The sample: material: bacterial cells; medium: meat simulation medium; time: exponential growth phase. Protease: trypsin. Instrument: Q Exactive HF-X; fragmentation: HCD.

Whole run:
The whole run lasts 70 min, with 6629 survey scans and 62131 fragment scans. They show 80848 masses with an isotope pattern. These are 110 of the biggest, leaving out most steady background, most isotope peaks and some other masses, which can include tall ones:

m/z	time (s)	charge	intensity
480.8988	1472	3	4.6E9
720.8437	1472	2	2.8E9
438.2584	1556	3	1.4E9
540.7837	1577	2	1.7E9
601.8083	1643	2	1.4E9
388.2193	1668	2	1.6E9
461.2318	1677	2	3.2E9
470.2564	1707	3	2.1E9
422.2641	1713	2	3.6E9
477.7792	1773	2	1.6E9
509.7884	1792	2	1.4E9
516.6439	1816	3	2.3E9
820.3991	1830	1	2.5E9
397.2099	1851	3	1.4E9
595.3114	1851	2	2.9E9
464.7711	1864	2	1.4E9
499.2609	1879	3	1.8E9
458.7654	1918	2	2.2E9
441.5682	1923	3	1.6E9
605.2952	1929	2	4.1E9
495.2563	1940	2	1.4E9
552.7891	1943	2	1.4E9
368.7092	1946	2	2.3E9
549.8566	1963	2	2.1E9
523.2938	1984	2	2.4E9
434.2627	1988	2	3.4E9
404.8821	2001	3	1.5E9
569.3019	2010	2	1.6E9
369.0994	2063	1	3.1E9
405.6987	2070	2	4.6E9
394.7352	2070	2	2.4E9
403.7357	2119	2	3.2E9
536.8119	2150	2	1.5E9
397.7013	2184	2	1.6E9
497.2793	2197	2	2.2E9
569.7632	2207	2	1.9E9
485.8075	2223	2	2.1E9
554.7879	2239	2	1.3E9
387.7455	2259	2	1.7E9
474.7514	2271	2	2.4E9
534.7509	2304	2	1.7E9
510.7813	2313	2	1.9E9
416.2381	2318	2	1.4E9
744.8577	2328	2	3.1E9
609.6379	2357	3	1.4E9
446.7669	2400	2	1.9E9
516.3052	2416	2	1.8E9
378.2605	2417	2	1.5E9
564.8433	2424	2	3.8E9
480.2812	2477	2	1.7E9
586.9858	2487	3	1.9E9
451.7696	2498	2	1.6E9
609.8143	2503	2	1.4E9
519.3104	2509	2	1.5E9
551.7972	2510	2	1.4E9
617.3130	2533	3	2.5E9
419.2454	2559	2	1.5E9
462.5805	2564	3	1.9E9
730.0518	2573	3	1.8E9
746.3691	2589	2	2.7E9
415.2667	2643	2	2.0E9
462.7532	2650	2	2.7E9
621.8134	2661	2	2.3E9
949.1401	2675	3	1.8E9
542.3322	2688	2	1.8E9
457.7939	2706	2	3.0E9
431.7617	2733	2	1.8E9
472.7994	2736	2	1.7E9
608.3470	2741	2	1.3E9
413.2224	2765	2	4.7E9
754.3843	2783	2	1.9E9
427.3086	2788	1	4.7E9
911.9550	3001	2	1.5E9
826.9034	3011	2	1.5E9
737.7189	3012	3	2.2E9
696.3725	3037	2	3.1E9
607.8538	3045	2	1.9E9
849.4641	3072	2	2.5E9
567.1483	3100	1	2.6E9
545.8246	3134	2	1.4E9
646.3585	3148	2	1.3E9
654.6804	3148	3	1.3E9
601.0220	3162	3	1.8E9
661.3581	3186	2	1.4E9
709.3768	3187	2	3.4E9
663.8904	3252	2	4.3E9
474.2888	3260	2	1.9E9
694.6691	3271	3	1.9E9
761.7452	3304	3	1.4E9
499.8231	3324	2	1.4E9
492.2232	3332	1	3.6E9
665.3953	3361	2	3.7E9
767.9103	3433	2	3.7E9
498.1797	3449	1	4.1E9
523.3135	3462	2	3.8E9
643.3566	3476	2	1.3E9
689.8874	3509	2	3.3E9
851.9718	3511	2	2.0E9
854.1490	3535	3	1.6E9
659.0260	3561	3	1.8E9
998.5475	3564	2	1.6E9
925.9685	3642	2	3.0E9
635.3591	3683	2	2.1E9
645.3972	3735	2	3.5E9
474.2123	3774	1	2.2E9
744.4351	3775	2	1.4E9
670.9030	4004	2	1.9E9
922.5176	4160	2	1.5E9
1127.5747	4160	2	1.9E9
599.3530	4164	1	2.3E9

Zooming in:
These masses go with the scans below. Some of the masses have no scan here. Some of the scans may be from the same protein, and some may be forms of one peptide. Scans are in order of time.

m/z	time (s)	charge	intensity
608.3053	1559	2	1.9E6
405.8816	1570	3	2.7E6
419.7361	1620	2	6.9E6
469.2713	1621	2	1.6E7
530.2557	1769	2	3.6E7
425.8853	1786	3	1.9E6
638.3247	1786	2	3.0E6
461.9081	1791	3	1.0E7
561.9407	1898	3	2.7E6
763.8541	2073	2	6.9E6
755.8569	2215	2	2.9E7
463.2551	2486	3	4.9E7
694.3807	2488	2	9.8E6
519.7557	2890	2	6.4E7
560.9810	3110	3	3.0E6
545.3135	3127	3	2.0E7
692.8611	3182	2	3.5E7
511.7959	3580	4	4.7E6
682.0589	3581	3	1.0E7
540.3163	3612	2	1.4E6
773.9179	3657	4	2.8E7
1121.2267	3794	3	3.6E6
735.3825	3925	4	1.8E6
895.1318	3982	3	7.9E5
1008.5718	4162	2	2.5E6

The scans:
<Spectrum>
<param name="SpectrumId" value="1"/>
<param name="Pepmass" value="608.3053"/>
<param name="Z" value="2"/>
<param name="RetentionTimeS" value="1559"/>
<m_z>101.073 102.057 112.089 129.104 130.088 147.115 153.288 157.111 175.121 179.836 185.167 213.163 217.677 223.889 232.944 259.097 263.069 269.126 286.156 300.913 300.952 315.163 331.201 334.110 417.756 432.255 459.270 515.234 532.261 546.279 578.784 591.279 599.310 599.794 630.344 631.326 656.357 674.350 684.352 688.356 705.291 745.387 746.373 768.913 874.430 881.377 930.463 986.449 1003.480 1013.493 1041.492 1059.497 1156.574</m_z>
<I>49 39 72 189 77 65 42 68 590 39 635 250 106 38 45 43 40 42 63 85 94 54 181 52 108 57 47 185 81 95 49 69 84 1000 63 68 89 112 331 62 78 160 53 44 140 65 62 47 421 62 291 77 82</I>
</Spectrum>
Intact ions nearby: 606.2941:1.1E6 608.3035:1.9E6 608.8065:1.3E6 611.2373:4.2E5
Peak annotations: 175.121 is y1 +R | 532.261 is y4 +PME | 631.326 is y5 +V | 688.356 is y6 +G | 930.463 is y8 +NQ | 1059.497 is y9 +E | 286.156 is b2 +RE | 684.352 is b6 | 1041.492 is b9 +PME | 157.111 is y1-H2O | 515.234 is y4-NH3 | 269.126 is b2-NH3 | 656.357 is a6 | 1013.493 is a9 | 599.310 is p-H2O^2+ | 599.794 is p-NH3^2+ | 101.073 is imm. Q | 102.057 is imm. E | 112.089 is imm. R-NH3
Candidates, best first:
1. RENQGVPMER	0.99
Protein: UDP-N-acetylglucosamine 2-epimerase (non-hydrolyzing) (wecB, A0AAW9K2E1)

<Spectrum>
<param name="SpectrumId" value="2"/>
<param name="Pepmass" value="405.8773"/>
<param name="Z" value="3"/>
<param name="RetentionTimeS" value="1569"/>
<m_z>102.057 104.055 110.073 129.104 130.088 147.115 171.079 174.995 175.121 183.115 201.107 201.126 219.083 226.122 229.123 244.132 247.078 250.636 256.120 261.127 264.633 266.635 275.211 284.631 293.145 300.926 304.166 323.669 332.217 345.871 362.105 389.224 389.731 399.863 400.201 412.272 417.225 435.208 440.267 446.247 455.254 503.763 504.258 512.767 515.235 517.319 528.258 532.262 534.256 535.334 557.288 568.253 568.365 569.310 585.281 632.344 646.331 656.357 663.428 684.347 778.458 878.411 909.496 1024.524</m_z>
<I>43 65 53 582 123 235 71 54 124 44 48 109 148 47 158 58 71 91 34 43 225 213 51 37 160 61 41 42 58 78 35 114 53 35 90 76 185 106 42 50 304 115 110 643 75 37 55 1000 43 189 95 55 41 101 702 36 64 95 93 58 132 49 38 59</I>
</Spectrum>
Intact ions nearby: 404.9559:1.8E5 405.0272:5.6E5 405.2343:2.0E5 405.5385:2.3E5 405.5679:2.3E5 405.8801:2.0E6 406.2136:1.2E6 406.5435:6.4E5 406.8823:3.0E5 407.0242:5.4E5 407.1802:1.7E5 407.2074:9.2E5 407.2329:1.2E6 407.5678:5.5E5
The same neutral mass as scan 1, in a different charge state and at about the same time. Recurring here: scan 1's b6, y1 and y4.
Peak annotations: 175.121 is y1 +R | 304.166 is y2 +E | 435.208 is y3 +M | 532.262 is y4 +P | 266.635 is y4^2+ | 400.201 is b3 +REN | 528.258 is b4 +Q | 264.633 is b4^2+ | 585.281 is b5 +G | 293.145 is b5^2+ | 684.347 is b6 +V | 515.235 is y4-NH3 | 256.120 is b4-NH3^2+ | 568.253 is b5-NH3 | 284.631 is b5-NH3^2+ | 557.288 is a5 | 656.357 is a6 | 102.057 is imm. E | 104.055 is imm. M
Candidates, best first:
1. RENQGVPMER	0.90
Protein: UDP-N-acetylglucosamine 2-epimerase (non-hydrolyzing) (wecB, A0AAW9K2E1)

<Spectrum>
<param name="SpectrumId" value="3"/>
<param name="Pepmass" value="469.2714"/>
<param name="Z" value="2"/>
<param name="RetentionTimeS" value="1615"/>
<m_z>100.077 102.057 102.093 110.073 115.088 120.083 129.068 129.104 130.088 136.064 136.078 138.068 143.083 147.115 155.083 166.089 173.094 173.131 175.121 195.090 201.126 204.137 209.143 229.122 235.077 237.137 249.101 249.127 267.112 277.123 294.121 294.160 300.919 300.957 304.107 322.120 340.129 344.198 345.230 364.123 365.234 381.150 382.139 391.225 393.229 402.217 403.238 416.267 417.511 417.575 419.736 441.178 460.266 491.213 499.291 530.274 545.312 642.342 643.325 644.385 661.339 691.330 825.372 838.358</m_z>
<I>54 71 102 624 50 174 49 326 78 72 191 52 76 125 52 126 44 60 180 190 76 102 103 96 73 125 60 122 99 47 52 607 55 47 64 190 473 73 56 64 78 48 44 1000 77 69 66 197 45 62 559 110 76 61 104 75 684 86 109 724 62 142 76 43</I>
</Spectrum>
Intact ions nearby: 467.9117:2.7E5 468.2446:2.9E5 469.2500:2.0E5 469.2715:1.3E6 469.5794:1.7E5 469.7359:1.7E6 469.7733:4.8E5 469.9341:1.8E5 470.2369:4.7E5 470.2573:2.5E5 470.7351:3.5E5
Peak annotations: 175.121 is y1 +R | 345.230 is y3 +GL | 416.267 is y4 +A | 545.312 is y5 +E | 644.385 is y6 +V | 391.225 is y7^2+ +H | 419.736 is y8^2+ +G | 294.160 is b3 +VGH | 393.229 is b4 +V | 129.104 is a2 | 365.234 is a4 | 460.266 is p-H2O^2+ | 129.068 is internal AG | 195.090 is internal GH | 201.126 is internal VE-CO | 209.143 is internal HV-CO | 229.122 is internal VE | 237.137 is internal HV | 102.057 is imm. E | 110.073 is imm. H
Candidates, best first:
1. VGHVEAGLR	0.99
Protein: a variant or close relative of UDP-N-acetylglucosamine 2-epimerase (non-hydrolyzing) (wecB, A0AAW9K2E1)

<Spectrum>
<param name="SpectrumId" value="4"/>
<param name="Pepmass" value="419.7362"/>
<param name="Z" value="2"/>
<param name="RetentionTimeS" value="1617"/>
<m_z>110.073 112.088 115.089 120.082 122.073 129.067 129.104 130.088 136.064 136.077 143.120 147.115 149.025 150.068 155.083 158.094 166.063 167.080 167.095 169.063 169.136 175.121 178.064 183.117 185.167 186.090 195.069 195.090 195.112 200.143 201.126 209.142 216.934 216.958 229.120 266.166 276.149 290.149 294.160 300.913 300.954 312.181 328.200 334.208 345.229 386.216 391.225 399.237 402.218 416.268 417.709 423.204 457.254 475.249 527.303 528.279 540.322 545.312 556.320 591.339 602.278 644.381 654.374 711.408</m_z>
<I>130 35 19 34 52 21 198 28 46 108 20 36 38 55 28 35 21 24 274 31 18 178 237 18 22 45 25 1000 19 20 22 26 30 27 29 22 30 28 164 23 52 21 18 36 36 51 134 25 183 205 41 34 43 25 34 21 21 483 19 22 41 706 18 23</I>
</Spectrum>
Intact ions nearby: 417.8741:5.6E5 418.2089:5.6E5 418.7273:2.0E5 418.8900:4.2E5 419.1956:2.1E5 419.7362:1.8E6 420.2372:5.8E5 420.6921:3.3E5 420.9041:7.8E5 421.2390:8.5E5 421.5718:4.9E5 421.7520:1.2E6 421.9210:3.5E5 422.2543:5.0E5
Against scan 3, the neutral mass is about 99.07 Da lighter. The two peak together, so the shorter may have broken off the longer in the ion source. The peaks in common include scan 3's y1, y3, y4, y5, y6 and y7^2+. Shifted by that mass: that scan's b3 to 195.090 (b2 here), b4 to 294.160 (b3 here).
Peak annotations: 175.121 is y1 +R | 345.229 is y3 +GL | 416.268 is y4 +A | 545.312 is y5 +E | 644.381 is y6 +V | 391.225 is y7^2+ +H | 195.090 is b2 +GH | 294.160 is b3 +V | 423.204 is b4 +E | 158.094 is y1-NH3 | 328.200 is y3-NH3 | 399.237 is y4-NH3 | 527.303 is y5-H2O | 276.149 is b3-H2O | 167.095 is a2 | 266.166 is a3 | 129.067 is internal AG | 201.126 is internal VE-CO | 229.120 is internal VE | 110.073 is imm. H | 112.088 is imm. R-NH3
Candidates, best first:
1. GHVEAGLR	0.99
Protein: a variant or close relative of UDP-N-acetylglucosamine 2-epimerase (non-hydrolyzing) (wecB, A0AAW9K2E1)

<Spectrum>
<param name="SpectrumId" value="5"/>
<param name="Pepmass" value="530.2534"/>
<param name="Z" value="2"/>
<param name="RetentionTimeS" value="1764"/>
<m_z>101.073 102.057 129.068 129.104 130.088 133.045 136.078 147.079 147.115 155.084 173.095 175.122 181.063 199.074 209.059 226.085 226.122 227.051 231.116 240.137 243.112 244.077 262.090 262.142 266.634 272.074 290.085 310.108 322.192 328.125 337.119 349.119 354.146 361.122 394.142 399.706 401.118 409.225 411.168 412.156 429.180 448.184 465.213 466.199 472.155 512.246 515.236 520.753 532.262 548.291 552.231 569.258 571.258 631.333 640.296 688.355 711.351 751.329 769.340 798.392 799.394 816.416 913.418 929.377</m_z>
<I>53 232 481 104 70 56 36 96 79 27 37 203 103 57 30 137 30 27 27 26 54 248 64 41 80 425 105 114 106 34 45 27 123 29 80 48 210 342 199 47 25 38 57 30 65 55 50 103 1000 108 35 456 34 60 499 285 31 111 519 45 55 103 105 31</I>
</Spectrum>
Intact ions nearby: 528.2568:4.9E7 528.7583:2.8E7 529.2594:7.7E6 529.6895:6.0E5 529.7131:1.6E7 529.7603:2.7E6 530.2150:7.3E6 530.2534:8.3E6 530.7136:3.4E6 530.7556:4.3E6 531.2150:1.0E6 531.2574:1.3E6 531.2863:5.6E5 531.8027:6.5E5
Against scan 1, the neutral mass is about 156.10 Da lighter. Recurring here: scan 1's y1, y4, y5 and y6.
Peak annotations: 175.122 is y1 +R | 532.262 is y4 +PME | 266.634 is y4^2+ | 631.333 is y5 +V | 688.355 is y6 +G | 816.416 is y7 +Q | 429.180 is b4 | 515.236 is y4-NH3 | 799.394 is y7-NH3 | 399.706 is y7-H2O^2+ | 226.085 is b2-H2O | 354.146 is b3-H2O | 411.168 is b4-H2O | 412.156 is b4-NH3 | 102.057 is a1 | 101.073 is imm. Q
Candidates, best first:
1. ENQGVPMER	0.99
Protein: UDP-N-acetylglucosamine 2-epimerase (non-hydrolyzing) (wecB, A0AAW9K2E1)
Another precursor seems to contribute: EC[Carbamidomethyl]EAC[Carbamidomethyl]SFR (2+), giving 290.085 is b2 | 322.192 is y2 | 409.225 is y3 | 569.258 is y4 | 640.296 is y5 | 769.340 is y6 | 929.377 is y7

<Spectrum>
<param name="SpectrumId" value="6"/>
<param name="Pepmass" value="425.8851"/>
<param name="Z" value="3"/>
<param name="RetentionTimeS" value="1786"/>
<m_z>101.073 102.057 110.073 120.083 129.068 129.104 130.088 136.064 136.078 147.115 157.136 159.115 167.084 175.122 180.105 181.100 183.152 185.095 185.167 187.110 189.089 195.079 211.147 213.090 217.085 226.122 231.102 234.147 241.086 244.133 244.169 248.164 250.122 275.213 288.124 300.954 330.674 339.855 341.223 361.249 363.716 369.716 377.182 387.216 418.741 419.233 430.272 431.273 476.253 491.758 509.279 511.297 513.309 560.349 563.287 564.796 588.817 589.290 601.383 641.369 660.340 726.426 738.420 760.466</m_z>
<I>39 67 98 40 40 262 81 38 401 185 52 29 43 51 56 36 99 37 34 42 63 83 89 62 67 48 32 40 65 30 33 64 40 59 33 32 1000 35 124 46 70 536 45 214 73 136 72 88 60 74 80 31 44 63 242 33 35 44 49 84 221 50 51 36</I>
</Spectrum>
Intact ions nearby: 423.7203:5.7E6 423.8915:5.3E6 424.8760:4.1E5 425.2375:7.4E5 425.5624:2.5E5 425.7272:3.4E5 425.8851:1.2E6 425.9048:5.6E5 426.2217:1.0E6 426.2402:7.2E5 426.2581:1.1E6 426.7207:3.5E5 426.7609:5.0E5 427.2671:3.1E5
Peak annotations: 147.115 is y1 +K | 248.164 is y2 +T | 361.249 is y3 +L | 726.426 is y6 +HEV | 363.716 is y6^2+ | 509.279 is y8^2+ +YQ | 339.855 is y8^3+ | 129.104 is y1-H2O | 130.088 is y1-NH3 | 418.741 is y7-H2O^2+ | 419.233 is y7-NH3^2+ | 564.796 is y9-H2O^2+ | 241.086 is b2-H2O | 102.057 is a1 | 231.102 is a2 | 101.073 is imm. Q | 110.073 is imm. H | 136.078 is imm. Y
Candidates, best first:
1. EEYQHEVLTK	0.99
Protein: UDP-N-acetylglucosamine 2-epimerase (non-hydrolyzing) (wecB, A0AAW9K2E1)
Another precursor seems to contribute: LPQATPPK (2+), giving 211.147 is b2 | 244.169 is y2 | 341.223 is y3 | 511.297 is b5 | 513.309 is y5 | 641.369 is y6 | 738.420 is y7

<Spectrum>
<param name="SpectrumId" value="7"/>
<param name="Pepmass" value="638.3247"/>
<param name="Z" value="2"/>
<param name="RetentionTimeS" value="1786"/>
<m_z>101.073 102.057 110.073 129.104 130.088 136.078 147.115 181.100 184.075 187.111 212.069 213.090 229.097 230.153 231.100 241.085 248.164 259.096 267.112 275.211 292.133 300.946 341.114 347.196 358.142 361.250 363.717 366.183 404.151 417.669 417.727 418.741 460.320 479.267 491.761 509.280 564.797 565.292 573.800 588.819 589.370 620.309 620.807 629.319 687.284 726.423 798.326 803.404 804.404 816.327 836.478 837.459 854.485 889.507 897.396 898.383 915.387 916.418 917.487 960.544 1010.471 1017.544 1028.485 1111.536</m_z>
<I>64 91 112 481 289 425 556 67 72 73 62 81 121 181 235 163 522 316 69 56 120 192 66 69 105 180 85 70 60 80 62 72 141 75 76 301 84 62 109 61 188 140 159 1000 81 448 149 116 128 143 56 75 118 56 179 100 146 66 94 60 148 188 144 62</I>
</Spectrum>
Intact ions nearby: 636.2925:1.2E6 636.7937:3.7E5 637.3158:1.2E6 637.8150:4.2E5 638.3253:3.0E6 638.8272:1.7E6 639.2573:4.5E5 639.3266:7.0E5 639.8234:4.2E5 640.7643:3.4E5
Same neutral mass as scan 6, in a different charge state and at about the same time. The peaks in common include that scan's y1, y2, y3, y6, y6^2+ and y8^2+.
Peak annotations: 147.115 is y1 +K | 248.164 is y2 +T | 361.250 is y3 +L | 460.320 is y4 +V | 589.370 is y5 +E | 726.423 is y6 +H | 363.717 is y6^2+ | 854.485 is y7 +Q | 1017.544 is y8 +Y | 509.280 is y8^2+ | 573.800 is y9^2+ +E | 259.096 is b2 +EE | 687.284 is b5 +YQH | 816.327 is b6 +E | 1028.485 is b8 +VL | 129.104 is y1-H2O | 130.088 is y1-NH3 | 230.153 is y2-H2O | 836.478 is y7-H2O | 837.459 is y7-NH3 | 418.741 is y7-H2O^2+ | 564.797 is y9-H2O^2+ | 565.292 is y9-NH3^2+ | 241.085 is b2-H2O | 404.151 is b3-H2O | 1010.471 is b8-H2O | 102.057 is a1 | 231.100 is a2 | 629.319 is p-H2O^2+ | 267.112 is internal HE | 292.133 is internal YQ | 366.183 is internal HEV | 479.267 is internal HEVL | 101.073 is imm. Q | 110.073 is imm. H | 136.078 is imm. Y
Candidates, best first:
1. EEYQHEVLTK	0.99
Protein: UDP-N-acetylglucosamine 2-epimerase (non-hydrolyzing) (wecB, A0AAW9K2E1)

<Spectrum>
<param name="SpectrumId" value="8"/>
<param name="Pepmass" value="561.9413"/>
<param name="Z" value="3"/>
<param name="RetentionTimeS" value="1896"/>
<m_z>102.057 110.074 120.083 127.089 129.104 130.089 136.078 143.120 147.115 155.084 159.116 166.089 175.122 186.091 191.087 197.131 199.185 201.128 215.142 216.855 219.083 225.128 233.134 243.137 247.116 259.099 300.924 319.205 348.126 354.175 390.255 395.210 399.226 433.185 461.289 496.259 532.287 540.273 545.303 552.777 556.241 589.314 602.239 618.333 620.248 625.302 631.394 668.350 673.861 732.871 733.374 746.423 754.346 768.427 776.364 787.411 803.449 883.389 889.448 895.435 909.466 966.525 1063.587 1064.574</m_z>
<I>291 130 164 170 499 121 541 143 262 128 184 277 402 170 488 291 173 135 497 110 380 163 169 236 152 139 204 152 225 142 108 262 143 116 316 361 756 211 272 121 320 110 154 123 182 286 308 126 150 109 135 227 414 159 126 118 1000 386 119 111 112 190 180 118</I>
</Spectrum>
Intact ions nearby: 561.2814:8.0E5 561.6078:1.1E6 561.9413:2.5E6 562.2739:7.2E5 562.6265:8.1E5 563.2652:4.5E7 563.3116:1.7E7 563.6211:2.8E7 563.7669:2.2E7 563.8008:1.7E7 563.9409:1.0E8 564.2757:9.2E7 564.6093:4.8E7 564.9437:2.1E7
Peak annotations: 175.122 is y1 +R | 390.255 is y3 +SK | 461.289 is y4 +A | 631.394 is y6 +GL | 746.423 is y7 +D | 803.449 is y8 +G | 532.287 is y10^2+ +PY | 589.314 is y11^2+ +N | 668.350 is y13^2+ +AS | 732.871 is y14^2+ +E | 219.083 is b2 +M[Oxidation]A | 348.126 is b3 +E | 620.248 is b6 +ASN | 155.084 is b2-CH4SO | 556.241 is b6-CH4SO | 191.087 is a2 | 540.273 is p-CH4SO^3+ | 102.057 is imm. E | 136.078 is imm. Y | 733.374 is y14^2+ isotope
Candidates, best first:
1. M[Oxidation]AEASNPYGDGLASKR with an M+1 precursor	0.99
Protein: UDP-N-acetylglucosamine 2-epimerase (non-hydrolyzing) (wecB, A0AAW9K2E1)

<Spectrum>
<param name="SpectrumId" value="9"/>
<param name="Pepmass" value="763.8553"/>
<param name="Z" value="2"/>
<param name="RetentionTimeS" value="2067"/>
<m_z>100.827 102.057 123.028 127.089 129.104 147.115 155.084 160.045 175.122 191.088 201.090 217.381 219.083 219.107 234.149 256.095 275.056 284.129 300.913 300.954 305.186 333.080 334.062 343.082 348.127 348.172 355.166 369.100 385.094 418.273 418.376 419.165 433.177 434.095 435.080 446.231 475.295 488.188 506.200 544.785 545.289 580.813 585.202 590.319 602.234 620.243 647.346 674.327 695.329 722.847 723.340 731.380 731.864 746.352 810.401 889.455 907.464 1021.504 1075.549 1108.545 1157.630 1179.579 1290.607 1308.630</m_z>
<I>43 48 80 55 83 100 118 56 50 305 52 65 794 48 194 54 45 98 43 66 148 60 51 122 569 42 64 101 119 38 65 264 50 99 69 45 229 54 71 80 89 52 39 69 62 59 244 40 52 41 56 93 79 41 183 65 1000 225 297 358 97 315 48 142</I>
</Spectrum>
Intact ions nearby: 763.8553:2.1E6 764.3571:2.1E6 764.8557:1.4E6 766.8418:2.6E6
Peak annotations: 147.115 is y1 +K | 234.149 is y2 +S | 305.186 is y3 +A | 418.273 is y4 +L | 475.295 is y5 +G | 590.319 is y6 +D | 647.346 is y7 +G | 810.401 is y8 +Y | 907.464 is y9 +P | 1021.504 is y10 +N | 1108.545 is y11 +S | 1179.579 is y12 +A | 1308.630 is y13 +E | 219.083 is b2 +M[Oxidation]A | 348.127 is b3 +E | 419.165 is b4 +A | 506.200 is b5 +S | 620.243 is b6 +N | 129.104 is y1-H2O | 889.455 is y9-H2O | 1290.607 is y13-H2O | 155.084 is b2-CH4SO | 284.129 is b3-CH4SO | 355.166 is b4-CH4SO | 488.188 is b5-H2O | 602.234 is b6-H2O | 191.088 is a2 | 201.090 is internal AE | 433.177 is internal PYGD | 102.057 is imm. E
Candidates, best first:
1. M[Oxidation]AEASNPYGDGLASK	0.99
Protein: UDP-N-acetylglucosamine 2-epimerase (non-hydrolyzing) (wecB, A0AAW9K2E1)

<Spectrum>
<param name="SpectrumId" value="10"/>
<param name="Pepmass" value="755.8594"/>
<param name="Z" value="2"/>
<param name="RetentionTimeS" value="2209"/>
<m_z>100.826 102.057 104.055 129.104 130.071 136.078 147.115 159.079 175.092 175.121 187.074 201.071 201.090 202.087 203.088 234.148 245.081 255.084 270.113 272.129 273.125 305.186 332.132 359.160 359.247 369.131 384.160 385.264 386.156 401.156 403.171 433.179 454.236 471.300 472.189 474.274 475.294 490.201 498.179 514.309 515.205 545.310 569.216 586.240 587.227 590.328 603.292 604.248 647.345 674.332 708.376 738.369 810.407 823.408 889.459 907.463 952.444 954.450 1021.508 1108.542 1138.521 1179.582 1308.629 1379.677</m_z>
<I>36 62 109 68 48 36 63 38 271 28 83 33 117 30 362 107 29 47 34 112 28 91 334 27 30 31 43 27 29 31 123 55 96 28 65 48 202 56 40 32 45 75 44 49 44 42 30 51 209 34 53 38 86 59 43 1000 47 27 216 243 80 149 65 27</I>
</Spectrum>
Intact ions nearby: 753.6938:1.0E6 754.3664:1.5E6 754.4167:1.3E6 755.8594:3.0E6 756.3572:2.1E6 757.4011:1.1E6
Compared with scan 9, this peptide measures about 15.99 Da lighter. Recurring here: that scan's y6, y7, y8, y9, y10, y11, y12 and y13. Shifted by that mass: scan 9's b2 to 203.088, b3 to 332.132, b4 to 403.171, b5 to 490.201, b6 to 604.248.
Peak annotations: 147.115 is y1 +K | 234.148 is y2 +S | 305.186 is y3 +A | 475.294 is y5 +GL | 590.328 is y6 +D | 647.345 is y7 +G | 810.407 is y8 +Y | 907.463 is y9 +P | 454.236 is y9^2+ | 1021.508 is y10 +N | 1108.542 is y11 +S | 1179.582 is y12 +A | 1308.629 is y13 +E | 203.088 is b2 +MA | 332.132 is b3 +E | 403.171 is b4 +A | 490.201 is b5 +S | 604.248 is b6 +N | 129.104 is y1-H2O | 889.459 is y9-H2O | 472.189 is b5-H2O | 586.240 is b6-H2O | 587.227 is b6-NH3 | 175.092 is a2 | 159.079 is internal AS | 201.090 is internal AE | 202.087 is internal SN | 272.129 is internal AEA | 273.125 is internal ASN | 359.160 is internal AEAS | 433.179 is internal PYGD | 102.057 is imm. E | 104.055 is imm. M | 136.078 is imm. Y
Candidates, best first:
1. MAEASNPYGDGLASK	0.99
Protein: UDP-N-acetylglucosamine 2-epimerase (non-hydrolyzing) (wecB, A0AAW9K2E1)

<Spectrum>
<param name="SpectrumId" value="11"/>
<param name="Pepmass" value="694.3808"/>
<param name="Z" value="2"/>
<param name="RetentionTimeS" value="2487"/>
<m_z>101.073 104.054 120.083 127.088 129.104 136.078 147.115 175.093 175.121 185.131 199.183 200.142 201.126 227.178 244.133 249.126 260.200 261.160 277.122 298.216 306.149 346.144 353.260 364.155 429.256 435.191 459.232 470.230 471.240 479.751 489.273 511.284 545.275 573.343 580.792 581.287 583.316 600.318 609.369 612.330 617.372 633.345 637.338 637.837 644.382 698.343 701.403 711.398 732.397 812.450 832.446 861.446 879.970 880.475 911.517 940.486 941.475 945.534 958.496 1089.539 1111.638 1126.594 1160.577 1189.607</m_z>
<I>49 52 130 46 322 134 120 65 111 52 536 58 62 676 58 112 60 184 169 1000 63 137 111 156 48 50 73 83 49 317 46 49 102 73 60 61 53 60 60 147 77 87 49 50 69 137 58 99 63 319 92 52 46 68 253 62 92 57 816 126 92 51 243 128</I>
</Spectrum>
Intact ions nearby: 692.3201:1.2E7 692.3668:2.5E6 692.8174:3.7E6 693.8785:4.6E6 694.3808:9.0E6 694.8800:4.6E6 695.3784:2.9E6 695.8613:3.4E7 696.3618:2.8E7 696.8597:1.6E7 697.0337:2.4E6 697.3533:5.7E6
Peak annotations: 175.121 is y1 +R | 511.284 is y4 +AQH | 612.330 is y5 +T | 711.398 is y6 +V | 812.450 is y7 +T | 911.517 is y8 +V | 1111.638 is y10 +SI | 277.122 is b2 +FE | 364.155 is b3 +S | 346.144 is b3-H2O | 459.232 is b4-H2O | 249.126 is a2 | 101.073 is imm. Q | 120.083 is imm. F
Candidates, best first:
1. FESIVTVTAQHR	0.99
Protein: UDP-N-acetylglucosamine 2-epimerase (non-hydrolyzing) (wecB, A0AAW9K2E1)
Another precursor seems to contribute: LLAMPEDKLDNK (2+), giving 147.115 is y1 | 227.178 is b2 | 261.160 is y2 | 298.216 is b3 | 429.256 is b4 | 489.273 is y4 | 617.372 is y5 | 732.397 is y6 | 861.446 is y7 | 958.496 is y8 | 1089.539 is y9 | 1126.594 is b10 | 1160.577 is y10

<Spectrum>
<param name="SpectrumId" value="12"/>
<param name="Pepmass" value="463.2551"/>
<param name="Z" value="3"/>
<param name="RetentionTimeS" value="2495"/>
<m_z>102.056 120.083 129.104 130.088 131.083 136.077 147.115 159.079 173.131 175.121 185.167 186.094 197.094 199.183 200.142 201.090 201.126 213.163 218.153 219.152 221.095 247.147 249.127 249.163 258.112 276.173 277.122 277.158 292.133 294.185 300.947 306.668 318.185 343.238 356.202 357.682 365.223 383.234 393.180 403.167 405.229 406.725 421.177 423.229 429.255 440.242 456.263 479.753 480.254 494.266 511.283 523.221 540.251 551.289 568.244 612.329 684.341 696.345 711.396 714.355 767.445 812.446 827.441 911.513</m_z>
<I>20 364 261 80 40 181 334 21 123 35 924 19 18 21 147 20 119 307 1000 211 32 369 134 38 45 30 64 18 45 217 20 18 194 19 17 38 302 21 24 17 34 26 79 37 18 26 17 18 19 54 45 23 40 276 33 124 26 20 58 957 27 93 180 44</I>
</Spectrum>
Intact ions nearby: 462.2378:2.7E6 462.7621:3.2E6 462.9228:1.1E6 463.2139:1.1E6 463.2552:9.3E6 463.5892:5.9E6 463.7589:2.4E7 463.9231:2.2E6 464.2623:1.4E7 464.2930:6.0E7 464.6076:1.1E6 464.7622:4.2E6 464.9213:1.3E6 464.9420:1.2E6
Same neutral mass as scan 11, at another charge and at about the same time. Shared peaks include that scan's b2, y1, y4, y5, y6, y7 and y8.
Peak annotations: 175.121 is y1 +R | 440.242 is y3 +QH | 511.283 is y4 +A | 612.329 is y5 +T | 306.668 is y5^2+ | 711.396 is y6 +V | 356.202 is y6^2+ | 812.446 is y7 +T | 406.725 is y7^2+ | 911.513 is y8 +V | 456.263 is y8^2+ | 277.122 is b2 +FE | 249.127 is a2 | 102.056 is imm. E | 120.083 is imm. F
Candidates, best first:
1. FESIVTVTAQHR	0.90
Protein: UDP-N-acetylglucosamine 2-epimerase (non-hydrolyzing) (wecB, A0AAW9K2E1)

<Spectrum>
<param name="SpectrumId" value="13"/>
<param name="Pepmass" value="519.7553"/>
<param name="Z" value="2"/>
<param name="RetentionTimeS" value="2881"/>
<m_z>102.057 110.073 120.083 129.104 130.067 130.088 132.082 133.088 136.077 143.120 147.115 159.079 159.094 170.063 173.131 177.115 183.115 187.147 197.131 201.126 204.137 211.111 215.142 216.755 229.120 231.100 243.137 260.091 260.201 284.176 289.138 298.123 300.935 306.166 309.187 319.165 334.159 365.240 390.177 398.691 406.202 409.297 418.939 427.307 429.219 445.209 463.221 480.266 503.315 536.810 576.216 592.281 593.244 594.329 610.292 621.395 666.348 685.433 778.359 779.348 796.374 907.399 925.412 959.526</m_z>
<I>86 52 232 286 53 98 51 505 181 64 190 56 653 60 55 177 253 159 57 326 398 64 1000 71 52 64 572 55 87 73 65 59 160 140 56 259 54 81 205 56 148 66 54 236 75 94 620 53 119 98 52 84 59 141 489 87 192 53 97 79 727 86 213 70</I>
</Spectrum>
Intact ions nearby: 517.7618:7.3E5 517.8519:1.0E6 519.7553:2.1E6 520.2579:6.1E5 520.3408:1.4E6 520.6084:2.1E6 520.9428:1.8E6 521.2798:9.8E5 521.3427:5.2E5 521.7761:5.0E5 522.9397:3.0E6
Peak annotations: -
Candidates, best first: unassigned

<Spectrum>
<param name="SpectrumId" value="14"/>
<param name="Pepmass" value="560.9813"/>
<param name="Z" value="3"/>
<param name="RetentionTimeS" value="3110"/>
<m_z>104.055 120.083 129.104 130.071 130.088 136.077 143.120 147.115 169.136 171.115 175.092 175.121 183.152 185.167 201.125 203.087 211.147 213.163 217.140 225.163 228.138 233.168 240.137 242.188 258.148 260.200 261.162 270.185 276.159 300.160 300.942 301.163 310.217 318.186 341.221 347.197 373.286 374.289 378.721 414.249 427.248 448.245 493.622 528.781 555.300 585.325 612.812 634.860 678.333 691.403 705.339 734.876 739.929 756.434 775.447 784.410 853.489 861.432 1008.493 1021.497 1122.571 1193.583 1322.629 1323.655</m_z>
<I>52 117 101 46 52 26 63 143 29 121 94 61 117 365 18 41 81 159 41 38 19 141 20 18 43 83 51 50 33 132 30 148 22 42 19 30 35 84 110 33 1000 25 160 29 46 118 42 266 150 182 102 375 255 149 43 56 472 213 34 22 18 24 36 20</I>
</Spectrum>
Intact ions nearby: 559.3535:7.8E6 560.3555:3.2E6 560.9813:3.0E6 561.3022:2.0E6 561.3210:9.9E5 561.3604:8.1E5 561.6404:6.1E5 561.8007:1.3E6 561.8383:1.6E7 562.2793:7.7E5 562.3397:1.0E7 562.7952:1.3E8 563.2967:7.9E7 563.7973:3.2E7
Peak annotations: 175.121 is y1 +R | 528.781 is y8^2+ | 585.325 is y9^2+ +L | 634.860 is y10^2+ +V | 691.403 is y11^2+ +L | 739.929 is y12^2+ +P | 493.622 is y12^3+ | 775.447 is y13^2+ +A | 203.087 is b2 +MA | 175.092 is a2 | 104.055 is imm. M
Candidates, best first:
1. MAPLVLELERQPER	0.95
Protein: UDP-N-acetylglucosamine 2-epimerase (non-hydrolyzing) (wecB, A0AAW9K2E1)

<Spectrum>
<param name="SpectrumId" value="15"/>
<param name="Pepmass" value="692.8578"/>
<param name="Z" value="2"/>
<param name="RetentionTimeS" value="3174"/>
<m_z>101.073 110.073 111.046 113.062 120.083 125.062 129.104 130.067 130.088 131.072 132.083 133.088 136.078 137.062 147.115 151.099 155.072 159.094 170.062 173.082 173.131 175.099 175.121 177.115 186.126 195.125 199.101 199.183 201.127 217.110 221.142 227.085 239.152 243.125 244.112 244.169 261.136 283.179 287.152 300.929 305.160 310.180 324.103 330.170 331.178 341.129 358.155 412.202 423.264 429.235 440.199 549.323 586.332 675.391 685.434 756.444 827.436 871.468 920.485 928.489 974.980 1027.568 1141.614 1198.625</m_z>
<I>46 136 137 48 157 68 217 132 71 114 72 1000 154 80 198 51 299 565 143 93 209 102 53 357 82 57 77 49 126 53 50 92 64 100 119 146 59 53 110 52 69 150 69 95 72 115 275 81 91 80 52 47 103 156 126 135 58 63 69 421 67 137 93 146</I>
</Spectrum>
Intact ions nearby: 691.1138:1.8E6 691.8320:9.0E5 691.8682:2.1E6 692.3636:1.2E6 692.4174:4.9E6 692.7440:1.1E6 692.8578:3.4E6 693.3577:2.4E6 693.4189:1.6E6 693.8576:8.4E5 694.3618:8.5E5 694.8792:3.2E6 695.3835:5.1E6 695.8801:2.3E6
Peak annotations: 147.115 is y1 +K | 310.180 is y2 +Y | 423.264 is y3 +L | 586.332 is y4 +Y | 756.444 is y6 +GL | 871.468 is y7 +D | 928.489 is y8 +G | 1027.568 is y9 +V | 1141.614 is y10 +N | 1198.625 is y11 +G | 244.112 is b2 +WG | 358.155 is b3 +N | 129.104 is y1-H2O | 130.088 is y1-NH3 | 341.129 is b3-NH3 | 440.199 is b4-NH3 | 136.078 is imm. Y | 159.094 is imm. W
Candidates, best first:
1. WGNVGDGLYLYK	0.99
Protein: LURP-one-related family protein (RAK27_02855, A0AAW9JVC4)

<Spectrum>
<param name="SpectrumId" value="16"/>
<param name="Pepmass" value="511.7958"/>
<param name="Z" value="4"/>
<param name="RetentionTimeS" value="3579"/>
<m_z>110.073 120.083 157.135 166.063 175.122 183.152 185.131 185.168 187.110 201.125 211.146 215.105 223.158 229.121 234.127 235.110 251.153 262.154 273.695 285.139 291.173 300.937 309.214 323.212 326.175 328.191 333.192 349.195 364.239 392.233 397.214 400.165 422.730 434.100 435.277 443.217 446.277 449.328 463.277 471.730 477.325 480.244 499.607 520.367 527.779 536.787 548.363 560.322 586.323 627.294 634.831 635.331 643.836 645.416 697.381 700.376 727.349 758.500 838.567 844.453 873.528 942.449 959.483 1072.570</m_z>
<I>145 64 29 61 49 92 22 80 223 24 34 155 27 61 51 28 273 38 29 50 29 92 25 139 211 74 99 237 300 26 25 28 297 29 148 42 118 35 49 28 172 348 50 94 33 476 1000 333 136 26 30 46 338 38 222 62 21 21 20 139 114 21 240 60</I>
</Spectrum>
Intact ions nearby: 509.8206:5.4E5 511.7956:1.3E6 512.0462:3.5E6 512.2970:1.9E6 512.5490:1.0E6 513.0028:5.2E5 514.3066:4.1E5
Peak annotations: 175.122 is y1 +R | 262.154 is y2 +S | 333.192 is y3 +A | 446.277 is y4 +L | 560.322 is y5 +N | 697.381 is y6 +H | 349.195 is y6^2+ | 844.453 is y7 +F | 422.730 is y7^2+ | 959.483 is y8 +D | 480.244 is y8^2+ | 1072.570 is y9 +I | 536.787 is y9^2+ | 586.323 is y10^2+ +V | 643.836 is y11^2+ +D | 700.376 is y12^2+ +L | 499.607 is y13^3+ +P | 251.153 is b2 +IH | 364.239 is b3 +L | 477.325 is b4 +I | 548.363 is b5 +A | 645.416 is b6 +P | 323.212 is b6^2+ | 758.500 is b7 +L | 873.528 is b8 +D | 942.449 is y8-NH3 | 471.730 is y8-NH3^2+ | 527.779 is y9-H2O^2+ | 634.831 is y11-H2O^2+ | 223.158 is a2 | 449.328 is a4 | 520.367 is a5 | 157.135 is internal IA-CO | 183.152 is internal PL-CO | 185.131 is internal IA | 187.110 is internal DV-CO | 201.125 is internal LD-CO | 211.146 is internal PL | 215.105 is internal DV | 229.121 is internal LD | 285.139 is internal FH | 326.175 is internal PLD | 328.191 is internal LDV | 397.214 is internal APLD | 400.165 is internal DFH | 435.277 is internal HLIA | 443.217 is internal DVID | 110.073 is imm. H | 120.083 is imm. F | 635.331 is y11-H2O^2+ isotope
Candidates, best first:
1. IHLIAPLDVIDFHNLASR	0.99
Protein: UDP-N-acetylglucosamine 2-epimerase (non-hydrolyzing) (wecB, A0AAW9K2E1)

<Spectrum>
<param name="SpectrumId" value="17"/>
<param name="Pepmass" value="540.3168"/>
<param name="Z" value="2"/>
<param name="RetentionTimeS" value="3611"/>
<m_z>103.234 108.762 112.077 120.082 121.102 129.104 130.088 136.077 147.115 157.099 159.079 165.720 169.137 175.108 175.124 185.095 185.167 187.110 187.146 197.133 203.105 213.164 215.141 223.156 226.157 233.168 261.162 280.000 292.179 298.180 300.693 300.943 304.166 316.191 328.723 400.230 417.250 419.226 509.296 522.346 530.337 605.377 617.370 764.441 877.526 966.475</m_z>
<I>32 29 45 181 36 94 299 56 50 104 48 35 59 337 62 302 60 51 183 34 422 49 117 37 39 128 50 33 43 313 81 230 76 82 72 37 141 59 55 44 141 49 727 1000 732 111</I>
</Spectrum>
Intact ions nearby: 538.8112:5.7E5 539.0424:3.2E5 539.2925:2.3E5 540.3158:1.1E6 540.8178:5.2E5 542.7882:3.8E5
Peak annotations: 304.166 is y2 +ER | 417.250 is y3 +L | 530.337 is y4 +L | 617.370 is y5 +S | 764.441 is y6 +F | 877.526 is y7 +L | 203.105 is b2 +TT | 316.191 is b3 +L | 185.095 is b2-H2O | 298.180 is b3-H2O | 175.108 is a2 | 187.146 is internal TL-CO | 197.133 is internal TL-H2O | 215.141 is internal TL | 233.168 is internal LF-CO | 261.162 is internal LF | 120.082 is imm. F
Candidates, best first:
1. TTLFSLLER	0.99
Protein: ABC transporter ATP-binding protein (RAK27_01455, A0AAW9JUJ3)

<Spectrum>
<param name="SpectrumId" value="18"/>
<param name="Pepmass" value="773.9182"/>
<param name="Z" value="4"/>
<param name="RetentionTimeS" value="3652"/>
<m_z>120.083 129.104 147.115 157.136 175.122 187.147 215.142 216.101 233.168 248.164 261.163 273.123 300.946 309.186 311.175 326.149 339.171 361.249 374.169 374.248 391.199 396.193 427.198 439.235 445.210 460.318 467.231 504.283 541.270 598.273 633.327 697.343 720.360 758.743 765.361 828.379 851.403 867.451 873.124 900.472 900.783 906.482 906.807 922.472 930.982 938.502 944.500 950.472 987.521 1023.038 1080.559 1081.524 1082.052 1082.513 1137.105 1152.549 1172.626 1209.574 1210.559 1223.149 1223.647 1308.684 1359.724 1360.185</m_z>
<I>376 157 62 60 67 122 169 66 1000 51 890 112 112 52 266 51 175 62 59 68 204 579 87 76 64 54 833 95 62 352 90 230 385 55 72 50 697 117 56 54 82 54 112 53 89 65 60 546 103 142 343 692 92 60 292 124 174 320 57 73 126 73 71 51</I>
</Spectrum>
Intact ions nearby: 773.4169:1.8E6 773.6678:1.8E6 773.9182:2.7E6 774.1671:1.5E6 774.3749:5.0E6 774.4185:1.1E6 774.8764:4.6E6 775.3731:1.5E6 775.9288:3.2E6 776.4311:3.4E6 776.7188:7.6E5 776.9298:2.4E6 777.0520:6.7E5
Peak annotations: 147.115 is y1 +K | 248.164 is y2 +T | 361.249 is y3 +L | 460.318 is y4 +V | 930.982 is y15^2+ | 987.521 is y16^2+ +L | 1023.038 is y17^2+ +A | 1080.559 is y18^2+ +D | 1137.105 is y19^2+ +I | 1172.626 is y20^2+ +A | 1223.149 is y21^2+ +T | 1308.684 is y23^2+ +GN | 906.482 is y24^3+ +T | 261.163 is b2 +IF | 374.248 is b3 +I | 129.104 is y1-H2O | 922.472 is y15-NH3^2+ | 233.168 is a2 | 273.123 is internal TGN | 374.169 is internal TGNT | 120.083 is imm. F | 1223.647 is y21^2+ isotope
Candidates, best first:
1. IFITGNTAIDALQETVKEEYQHEVLTK with an M+2 precursor	0.95
Protein: UDP-N-acetylglucosamine 2-epimerase (non-hydrolyzing) (wecB, A0AAW9K2E1)

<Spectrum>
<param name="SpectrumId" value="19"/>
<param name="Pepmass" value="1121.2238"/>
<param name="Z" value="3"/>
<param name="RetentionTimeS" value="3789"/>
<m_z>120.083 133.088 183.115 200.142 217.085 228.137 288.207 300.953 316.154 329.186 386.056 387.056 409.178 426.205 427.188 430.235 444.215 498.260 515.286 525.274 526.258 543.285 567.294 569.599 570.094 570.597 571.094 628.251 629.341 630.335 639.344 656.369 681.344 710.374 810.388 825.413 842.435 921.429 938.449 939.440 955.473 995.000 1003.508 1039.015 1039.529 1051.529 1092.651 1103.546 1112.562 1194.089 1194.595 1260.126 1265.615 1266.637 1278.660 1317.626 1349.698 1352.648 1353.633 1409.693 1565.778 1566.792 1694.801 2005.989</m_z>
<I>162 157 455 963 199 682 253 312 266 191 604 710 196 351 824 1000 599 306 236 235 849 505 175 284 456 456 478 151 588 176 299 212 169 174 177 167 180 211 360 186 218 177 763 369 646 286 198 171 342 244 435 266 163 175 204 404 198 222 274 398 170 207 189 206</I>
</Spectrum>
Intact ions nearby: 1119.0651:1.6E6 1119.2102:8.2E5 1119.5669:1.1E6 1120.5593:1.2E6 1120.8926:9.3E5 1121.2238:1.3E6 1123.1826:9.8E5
Peak annotations: 430.235 is y4 | 567.294 is y5 +H | 681.344 is y6 +N | 810.388 is y7 +E | 938.449 is y8 +Q | 1051.529 is y9 +L | 1278.660 is y11 +NL | 1349.698 is y12 +A | 1565.778 is y14 +SE | 2005.989 is y18 | 1003.508 is y18^2+ | 1112.562 is y20^2+ +FA | 1194.089 is y21^2+ +Y | 1352.648 is y24^2+ +ADM | 228.137 is b2 +QV | 329.186 is b3 +T | 444.215 is b4 +D | 543.285 is b5 +V | 656.369 is b6 +L | 842.435 is b8 +AD | 316.154 is y3-NH3 | 995.000 is y18-NH3^2+ | 1103.546 is y20-H2O^2+ | 426.205 is b4-H2O | 427.188 is b4-NH3 | 525.274 is b5-H2O | 526.258 is b5-NH3 | 639.344 is b6-NH3 | 710.374 is b7-NH3 | 825.413 is b8-NH3 | 955.473 is b9-H2O | 1265.615 is b11-H2O | 200.142 is a2 | 515.286 is a5 | 217.085 is internal TD | 120.083 is imm. F | 1194.595 is y21^2+ isotope | 1566.792 is y14 isotope
Candidates, best first:
1. QVTDVLADMYFAPTIESEANLLQENHPADK with an M+2 precursor	0.99
Protein: UDP-N-acetylglucosamine 2-epimerase (non-hydrolyzing) (wecB, A0AAW9K2E1)

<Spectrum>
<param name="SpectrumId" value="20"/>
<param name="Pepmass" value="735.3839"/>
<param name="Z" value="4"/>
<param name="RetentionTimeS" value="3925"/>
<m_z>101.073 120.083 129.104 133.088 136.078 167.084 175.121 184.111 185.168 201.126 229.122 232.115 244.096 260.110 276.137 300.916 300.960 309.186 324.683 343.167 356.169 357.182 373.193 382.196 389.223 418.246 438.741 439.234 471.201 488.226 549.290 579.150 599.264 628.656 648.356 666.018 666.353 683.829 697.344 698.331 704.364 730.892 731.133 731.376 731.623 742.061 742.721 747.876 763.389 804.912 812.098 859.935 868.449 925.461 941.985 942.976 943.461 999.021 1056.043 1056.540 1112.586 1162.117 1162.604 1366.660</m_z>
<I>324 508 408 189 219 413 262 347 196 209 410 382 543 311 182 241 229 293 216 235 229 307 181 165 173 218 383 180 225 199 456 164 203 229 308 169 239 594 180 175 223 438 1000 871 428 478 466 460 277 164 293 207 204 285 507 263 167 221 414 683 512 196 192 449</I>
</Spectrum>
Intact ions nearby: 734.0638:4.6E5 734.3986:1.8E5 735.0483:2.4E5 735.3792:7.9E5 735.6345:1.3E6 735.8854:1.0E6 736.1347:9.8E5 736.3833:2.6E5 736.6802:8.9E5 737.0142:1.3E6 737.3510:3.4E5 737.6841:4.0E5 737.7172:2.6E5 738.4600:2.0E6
Peak annotations: 175.121 is y1 +R | 418.246 is y3 +KD | 549.290 is y4 +M | 648.356 is y5 +V | 324.683 is y5^2+ | 763.389 is y6 +D | 382.196 is y6^2+ | 438.741 is y7^2+ +L | 1366.660 is y11 | 683.829 is y11^2+ | 747.876 is y12^2+ +K | 868.449 is y14^2+ +QI | 941.985 is y15^2+ +F | 666.018 is y16^3+ +I | 1056.043 is y17^2+ +D | 704.364 is y17^3+ | 1112.586 is y18^2+ +L | 742.061 is y18^3+ | 1162.117 is y19^2+ +V | 260.110 is b2 +QM | 373.193 is b3 +L | 488.226 is b4 +D | 943.461 is b8 | 1056.540 is b9 +I | 859.935 is y14-NH3^2+ | 356.169 is b3-NH3 | 471.201 is b4-NH3 | 599.264 is b5-NH3 | 697.344 is b6-H2O | 698.331 is b6-NH3 | 925.461 is b8-H2O | 101.073 is a1 | 232.115 is a2 | 731.133 is p-NH3^4+ | 201.126 is internal LD-CO | 229.122 is internal LD | 244.096 is internal DQ | 276.137 is internal FQ | 343.167 is internal DQV | 357.182 is internal LDQ | 389.223 is internal IFQ | 120.083 is imm. F | 136.078 is imm. Y | 666.353 is y16^3+ isotope
Candidates, best first:
1. QMLDQVLDIFQIKPDYDLDVMKDR	0.99
Protein: UDP-N-acetylglucosamine 2-epimerase (non-hydrolyzing) (wecB, A0AAW9K2E1)

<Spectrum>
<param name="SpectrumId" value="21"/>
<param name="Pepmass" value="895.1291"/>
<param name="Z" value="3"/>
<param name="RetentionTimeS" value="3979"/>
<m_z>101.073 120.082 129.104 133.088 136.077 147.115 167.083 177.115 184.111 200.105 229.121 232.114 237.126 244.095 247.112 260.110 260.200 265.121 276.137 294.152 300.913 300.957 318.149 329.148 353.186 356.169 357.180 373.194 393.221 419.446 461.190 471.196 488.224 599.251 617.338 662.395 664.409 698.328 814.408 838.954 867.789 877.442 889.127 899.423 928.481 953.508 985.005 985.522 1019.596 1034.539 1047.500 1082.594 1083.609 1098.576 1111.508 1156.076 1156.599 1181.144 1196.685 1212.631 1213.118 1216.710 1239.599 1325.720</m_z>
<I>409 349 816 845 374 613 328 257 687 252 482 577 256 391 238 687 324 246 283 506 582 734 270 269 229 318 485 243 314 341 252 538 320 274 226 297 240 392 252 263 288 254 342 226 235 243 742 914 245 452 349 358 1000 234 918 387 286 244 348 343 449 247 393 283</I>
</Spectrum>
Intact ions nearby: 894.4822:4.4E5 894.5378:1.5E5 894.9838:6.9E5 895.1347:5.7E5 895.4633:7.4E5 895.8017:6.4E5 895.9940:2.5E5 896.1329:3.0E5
Compared with scan 20, the neutral mass is about 255.14 Da lighter. The peaks in common include scan 20's b2, b3 and b4. Moved by the same mass, divided by the ion's charge: scan 20's y4 to 294.152 (y2 here), y5 to 393.221 (y3 here), y11 to 1111.508 (y9 here), y15^2+ to 814.408 (y13^2+ here), y17^2+ to 928.481 (y15^2+ here).
Peak annotations: 147.115 is y1 +K | 294.152 is y2 +M[Oxidation] | 393.221 is y3 +V | 899.423 is y7 | 1111.508 is y9 +PD | 1239.599 is y10 +K | 814.408 is y13^2+ +FQI | 928.481 is y15^2+ +DI | 985.005 is y16^2+ +L | 1034.539 is y17^2+ +V | 1098.576 is y18^2+ +Q | 1156.076 is y19^2+ +D | 1212.631 is y20^2+ +L | 260.110 is b2 +QM | 373.194 is b3 +L | 488.224 is b4 +D | 129.104 is y1-H2O | 276.137 is y2-H2O | 356.169 is b3-NH3 | 471.196 is b4-NH3 | 599.251 is b5-NH3 | 698.328 is b6-NH3 | 101.073 is a1 | 232.114 is a2 | 889.127 is p-H2O^3+ | 357.180 is internal LDQ | 120.082 is imm. F | 136.077 is imm. Y
Candidates, best first:
1. QMLDQVLDIFQIKPDYDLDVM[Oxidation]K	0.99
Protein: UDP-N-acetylglucosamine 2-epimerase (non-hydrolyzing) (wecB, A0AAW9K2E1)

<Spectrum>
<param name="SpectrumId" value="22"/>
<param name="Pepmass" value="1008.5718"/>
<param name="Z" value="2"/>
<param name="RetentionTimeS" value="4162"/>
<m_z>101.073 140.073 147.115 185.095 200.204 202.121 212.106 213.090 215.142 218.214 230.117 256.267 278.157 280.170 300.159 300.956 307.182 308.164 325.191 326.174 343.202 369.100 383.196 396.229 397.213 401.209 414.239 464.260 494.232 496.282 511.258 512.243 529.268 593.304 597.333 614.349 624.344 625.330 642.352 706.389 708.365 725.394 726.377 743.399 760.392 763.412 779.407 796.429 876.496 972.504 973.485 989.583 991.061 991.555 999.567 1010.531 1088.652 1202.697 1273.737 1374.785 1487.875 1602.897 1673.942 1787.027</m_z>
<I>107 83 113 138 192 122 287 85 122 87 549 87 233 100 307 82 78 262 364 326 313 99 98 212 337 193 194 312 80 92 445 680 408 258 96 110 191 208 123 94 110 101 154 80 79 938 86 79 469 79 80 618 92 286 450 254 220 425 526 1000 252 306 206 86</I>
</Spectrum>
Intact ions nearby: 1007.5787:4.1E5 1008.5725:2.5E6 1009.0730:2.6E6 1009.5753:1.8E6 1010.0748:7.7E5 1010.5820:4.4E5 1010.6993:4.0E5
Peak annotations: 147.115 is y1 +K | 278.157 is y2 +M | 464.260 is y4 +SV | 593.304 is y5 +E | 706.389 is y6 +L | 763.412 is y7 +G | 876.496 is y8 +I | 989.583 is y9 +L | 1088.652 is y10 +V | 1202.697 is y11 +N | 1273.737 is y12 +A | 1374.785 is y13 +T | 1487.875 is y14 +I | 1602.897 is y15 +D | 1673.942 is y16 +A | 1787.027 is y17 +L | 230.117 is b2 +QT | 343.202 is b3 +L | 414.239 is b4 +A | 529.268 is b5 +D | 642.352 is b6 +I | 743.399 is b7 +T | 212.106 is b2-H2O | 213.090 is b2-NH3 | 325.191 is b3-H2O | 326.174 is b3-NH3 | 396.229 is b4-H2O | 397.213 is b4-NH3 | 511.258 is b5-H2O | 512.243 is b5-NH3 | 624.344 is b6-H2O | 625.330 is b6-NH3 | 725.394 is b7-H2O | 726.377 is b7-NH3 | 796.429 is b8-H2O | 1010.531 is b10-NH3 | 101.073 is a1 | 202.121 is a2 | 999.567 is p-H2O^2+ | 215.142 is internal TL | 300.159 is internal LAD | 401.209 is internal TLAD
Candidates, best first:
1. QTLADITANVLIGLESVMK	0.99
Protein: UDP-N-acetylglucosamine 2-epimerase (non-hydrolyzing) (wecB, A0AAW9K2E1)

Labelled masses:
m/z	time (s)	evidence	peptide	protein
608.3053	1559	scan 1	RENQGVPMER	wecB
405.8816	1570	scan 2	RENQGVPMER	wecB
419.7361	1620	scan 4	GHVEAGLR	a variant or close relative of wecB
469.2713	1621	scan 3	VGHVEAGLR	a variant or close relative of wecB
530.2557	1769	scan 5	ENQGVPMER	wecB
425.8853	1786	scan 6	EEYQHEVLTK	wecB
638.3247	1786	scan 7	EEYQHEVLTK	wecB
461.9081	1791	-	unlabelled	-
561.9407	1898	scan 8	M[Oxidation]AEASNPYGDGLASKR with an M+1 precursor	wecB
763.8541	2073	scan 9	M[Oxidation]AEASNPYGDGLASK	wecB
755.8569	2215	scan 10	MAEASNPYGDGLASK	wecB
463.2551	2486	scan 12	FESIVTVTAQHR	wecB
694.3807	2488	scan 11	FESIVTVTAQHR	wecB
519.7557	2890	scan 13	unlabelled	-
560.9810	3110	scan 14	MAPLVLELERQPER	wecB
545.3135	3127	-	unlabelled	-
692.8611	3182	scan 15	WGNVGDGLYLYK	LURP-one-related family protein (A0AAW9JVC4)
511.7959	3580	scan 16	IHLIAPLDVIDFHNLASR	wecB
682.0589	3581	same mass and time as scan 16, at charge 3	IHLIAPLDVIDFHNLASR	wecB
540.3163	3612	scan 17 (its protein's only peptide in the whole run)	TTLFSLLER	ABC transporter ATP-binding protein (A0AAW9JUJ3) (rests on one peptide)
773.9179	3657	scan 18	IFITGNTAIDALQETVKEEYQHEVLTK with an M+2 precursor	wecB
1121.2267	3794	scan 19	QVTDVLADMYFAPTIESEANLLQENHPADK with an M+2 precursor	wecB
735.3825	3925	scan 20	QMLDQVLDIFQIKPDYDLDVMKDR	wecB
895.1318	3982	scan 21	QMLDQVLDIFQIKPDYDLDVM[Oxidation]K	wecB
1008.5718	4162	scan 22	QTLADITANVLIGLESVMK	wecB

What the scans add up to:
- Scans 1, 2, 3, 4, 5, 6, 7, 8, 9, 10, 11, 12, 14, 16, 18, 19, 20, 21 and 22: 15 peptides of UDP-N-acetylglucosamine 2-epimerase (non-hydrolyzing) (wecB, A0AAW9K2E1) or of its close relatives.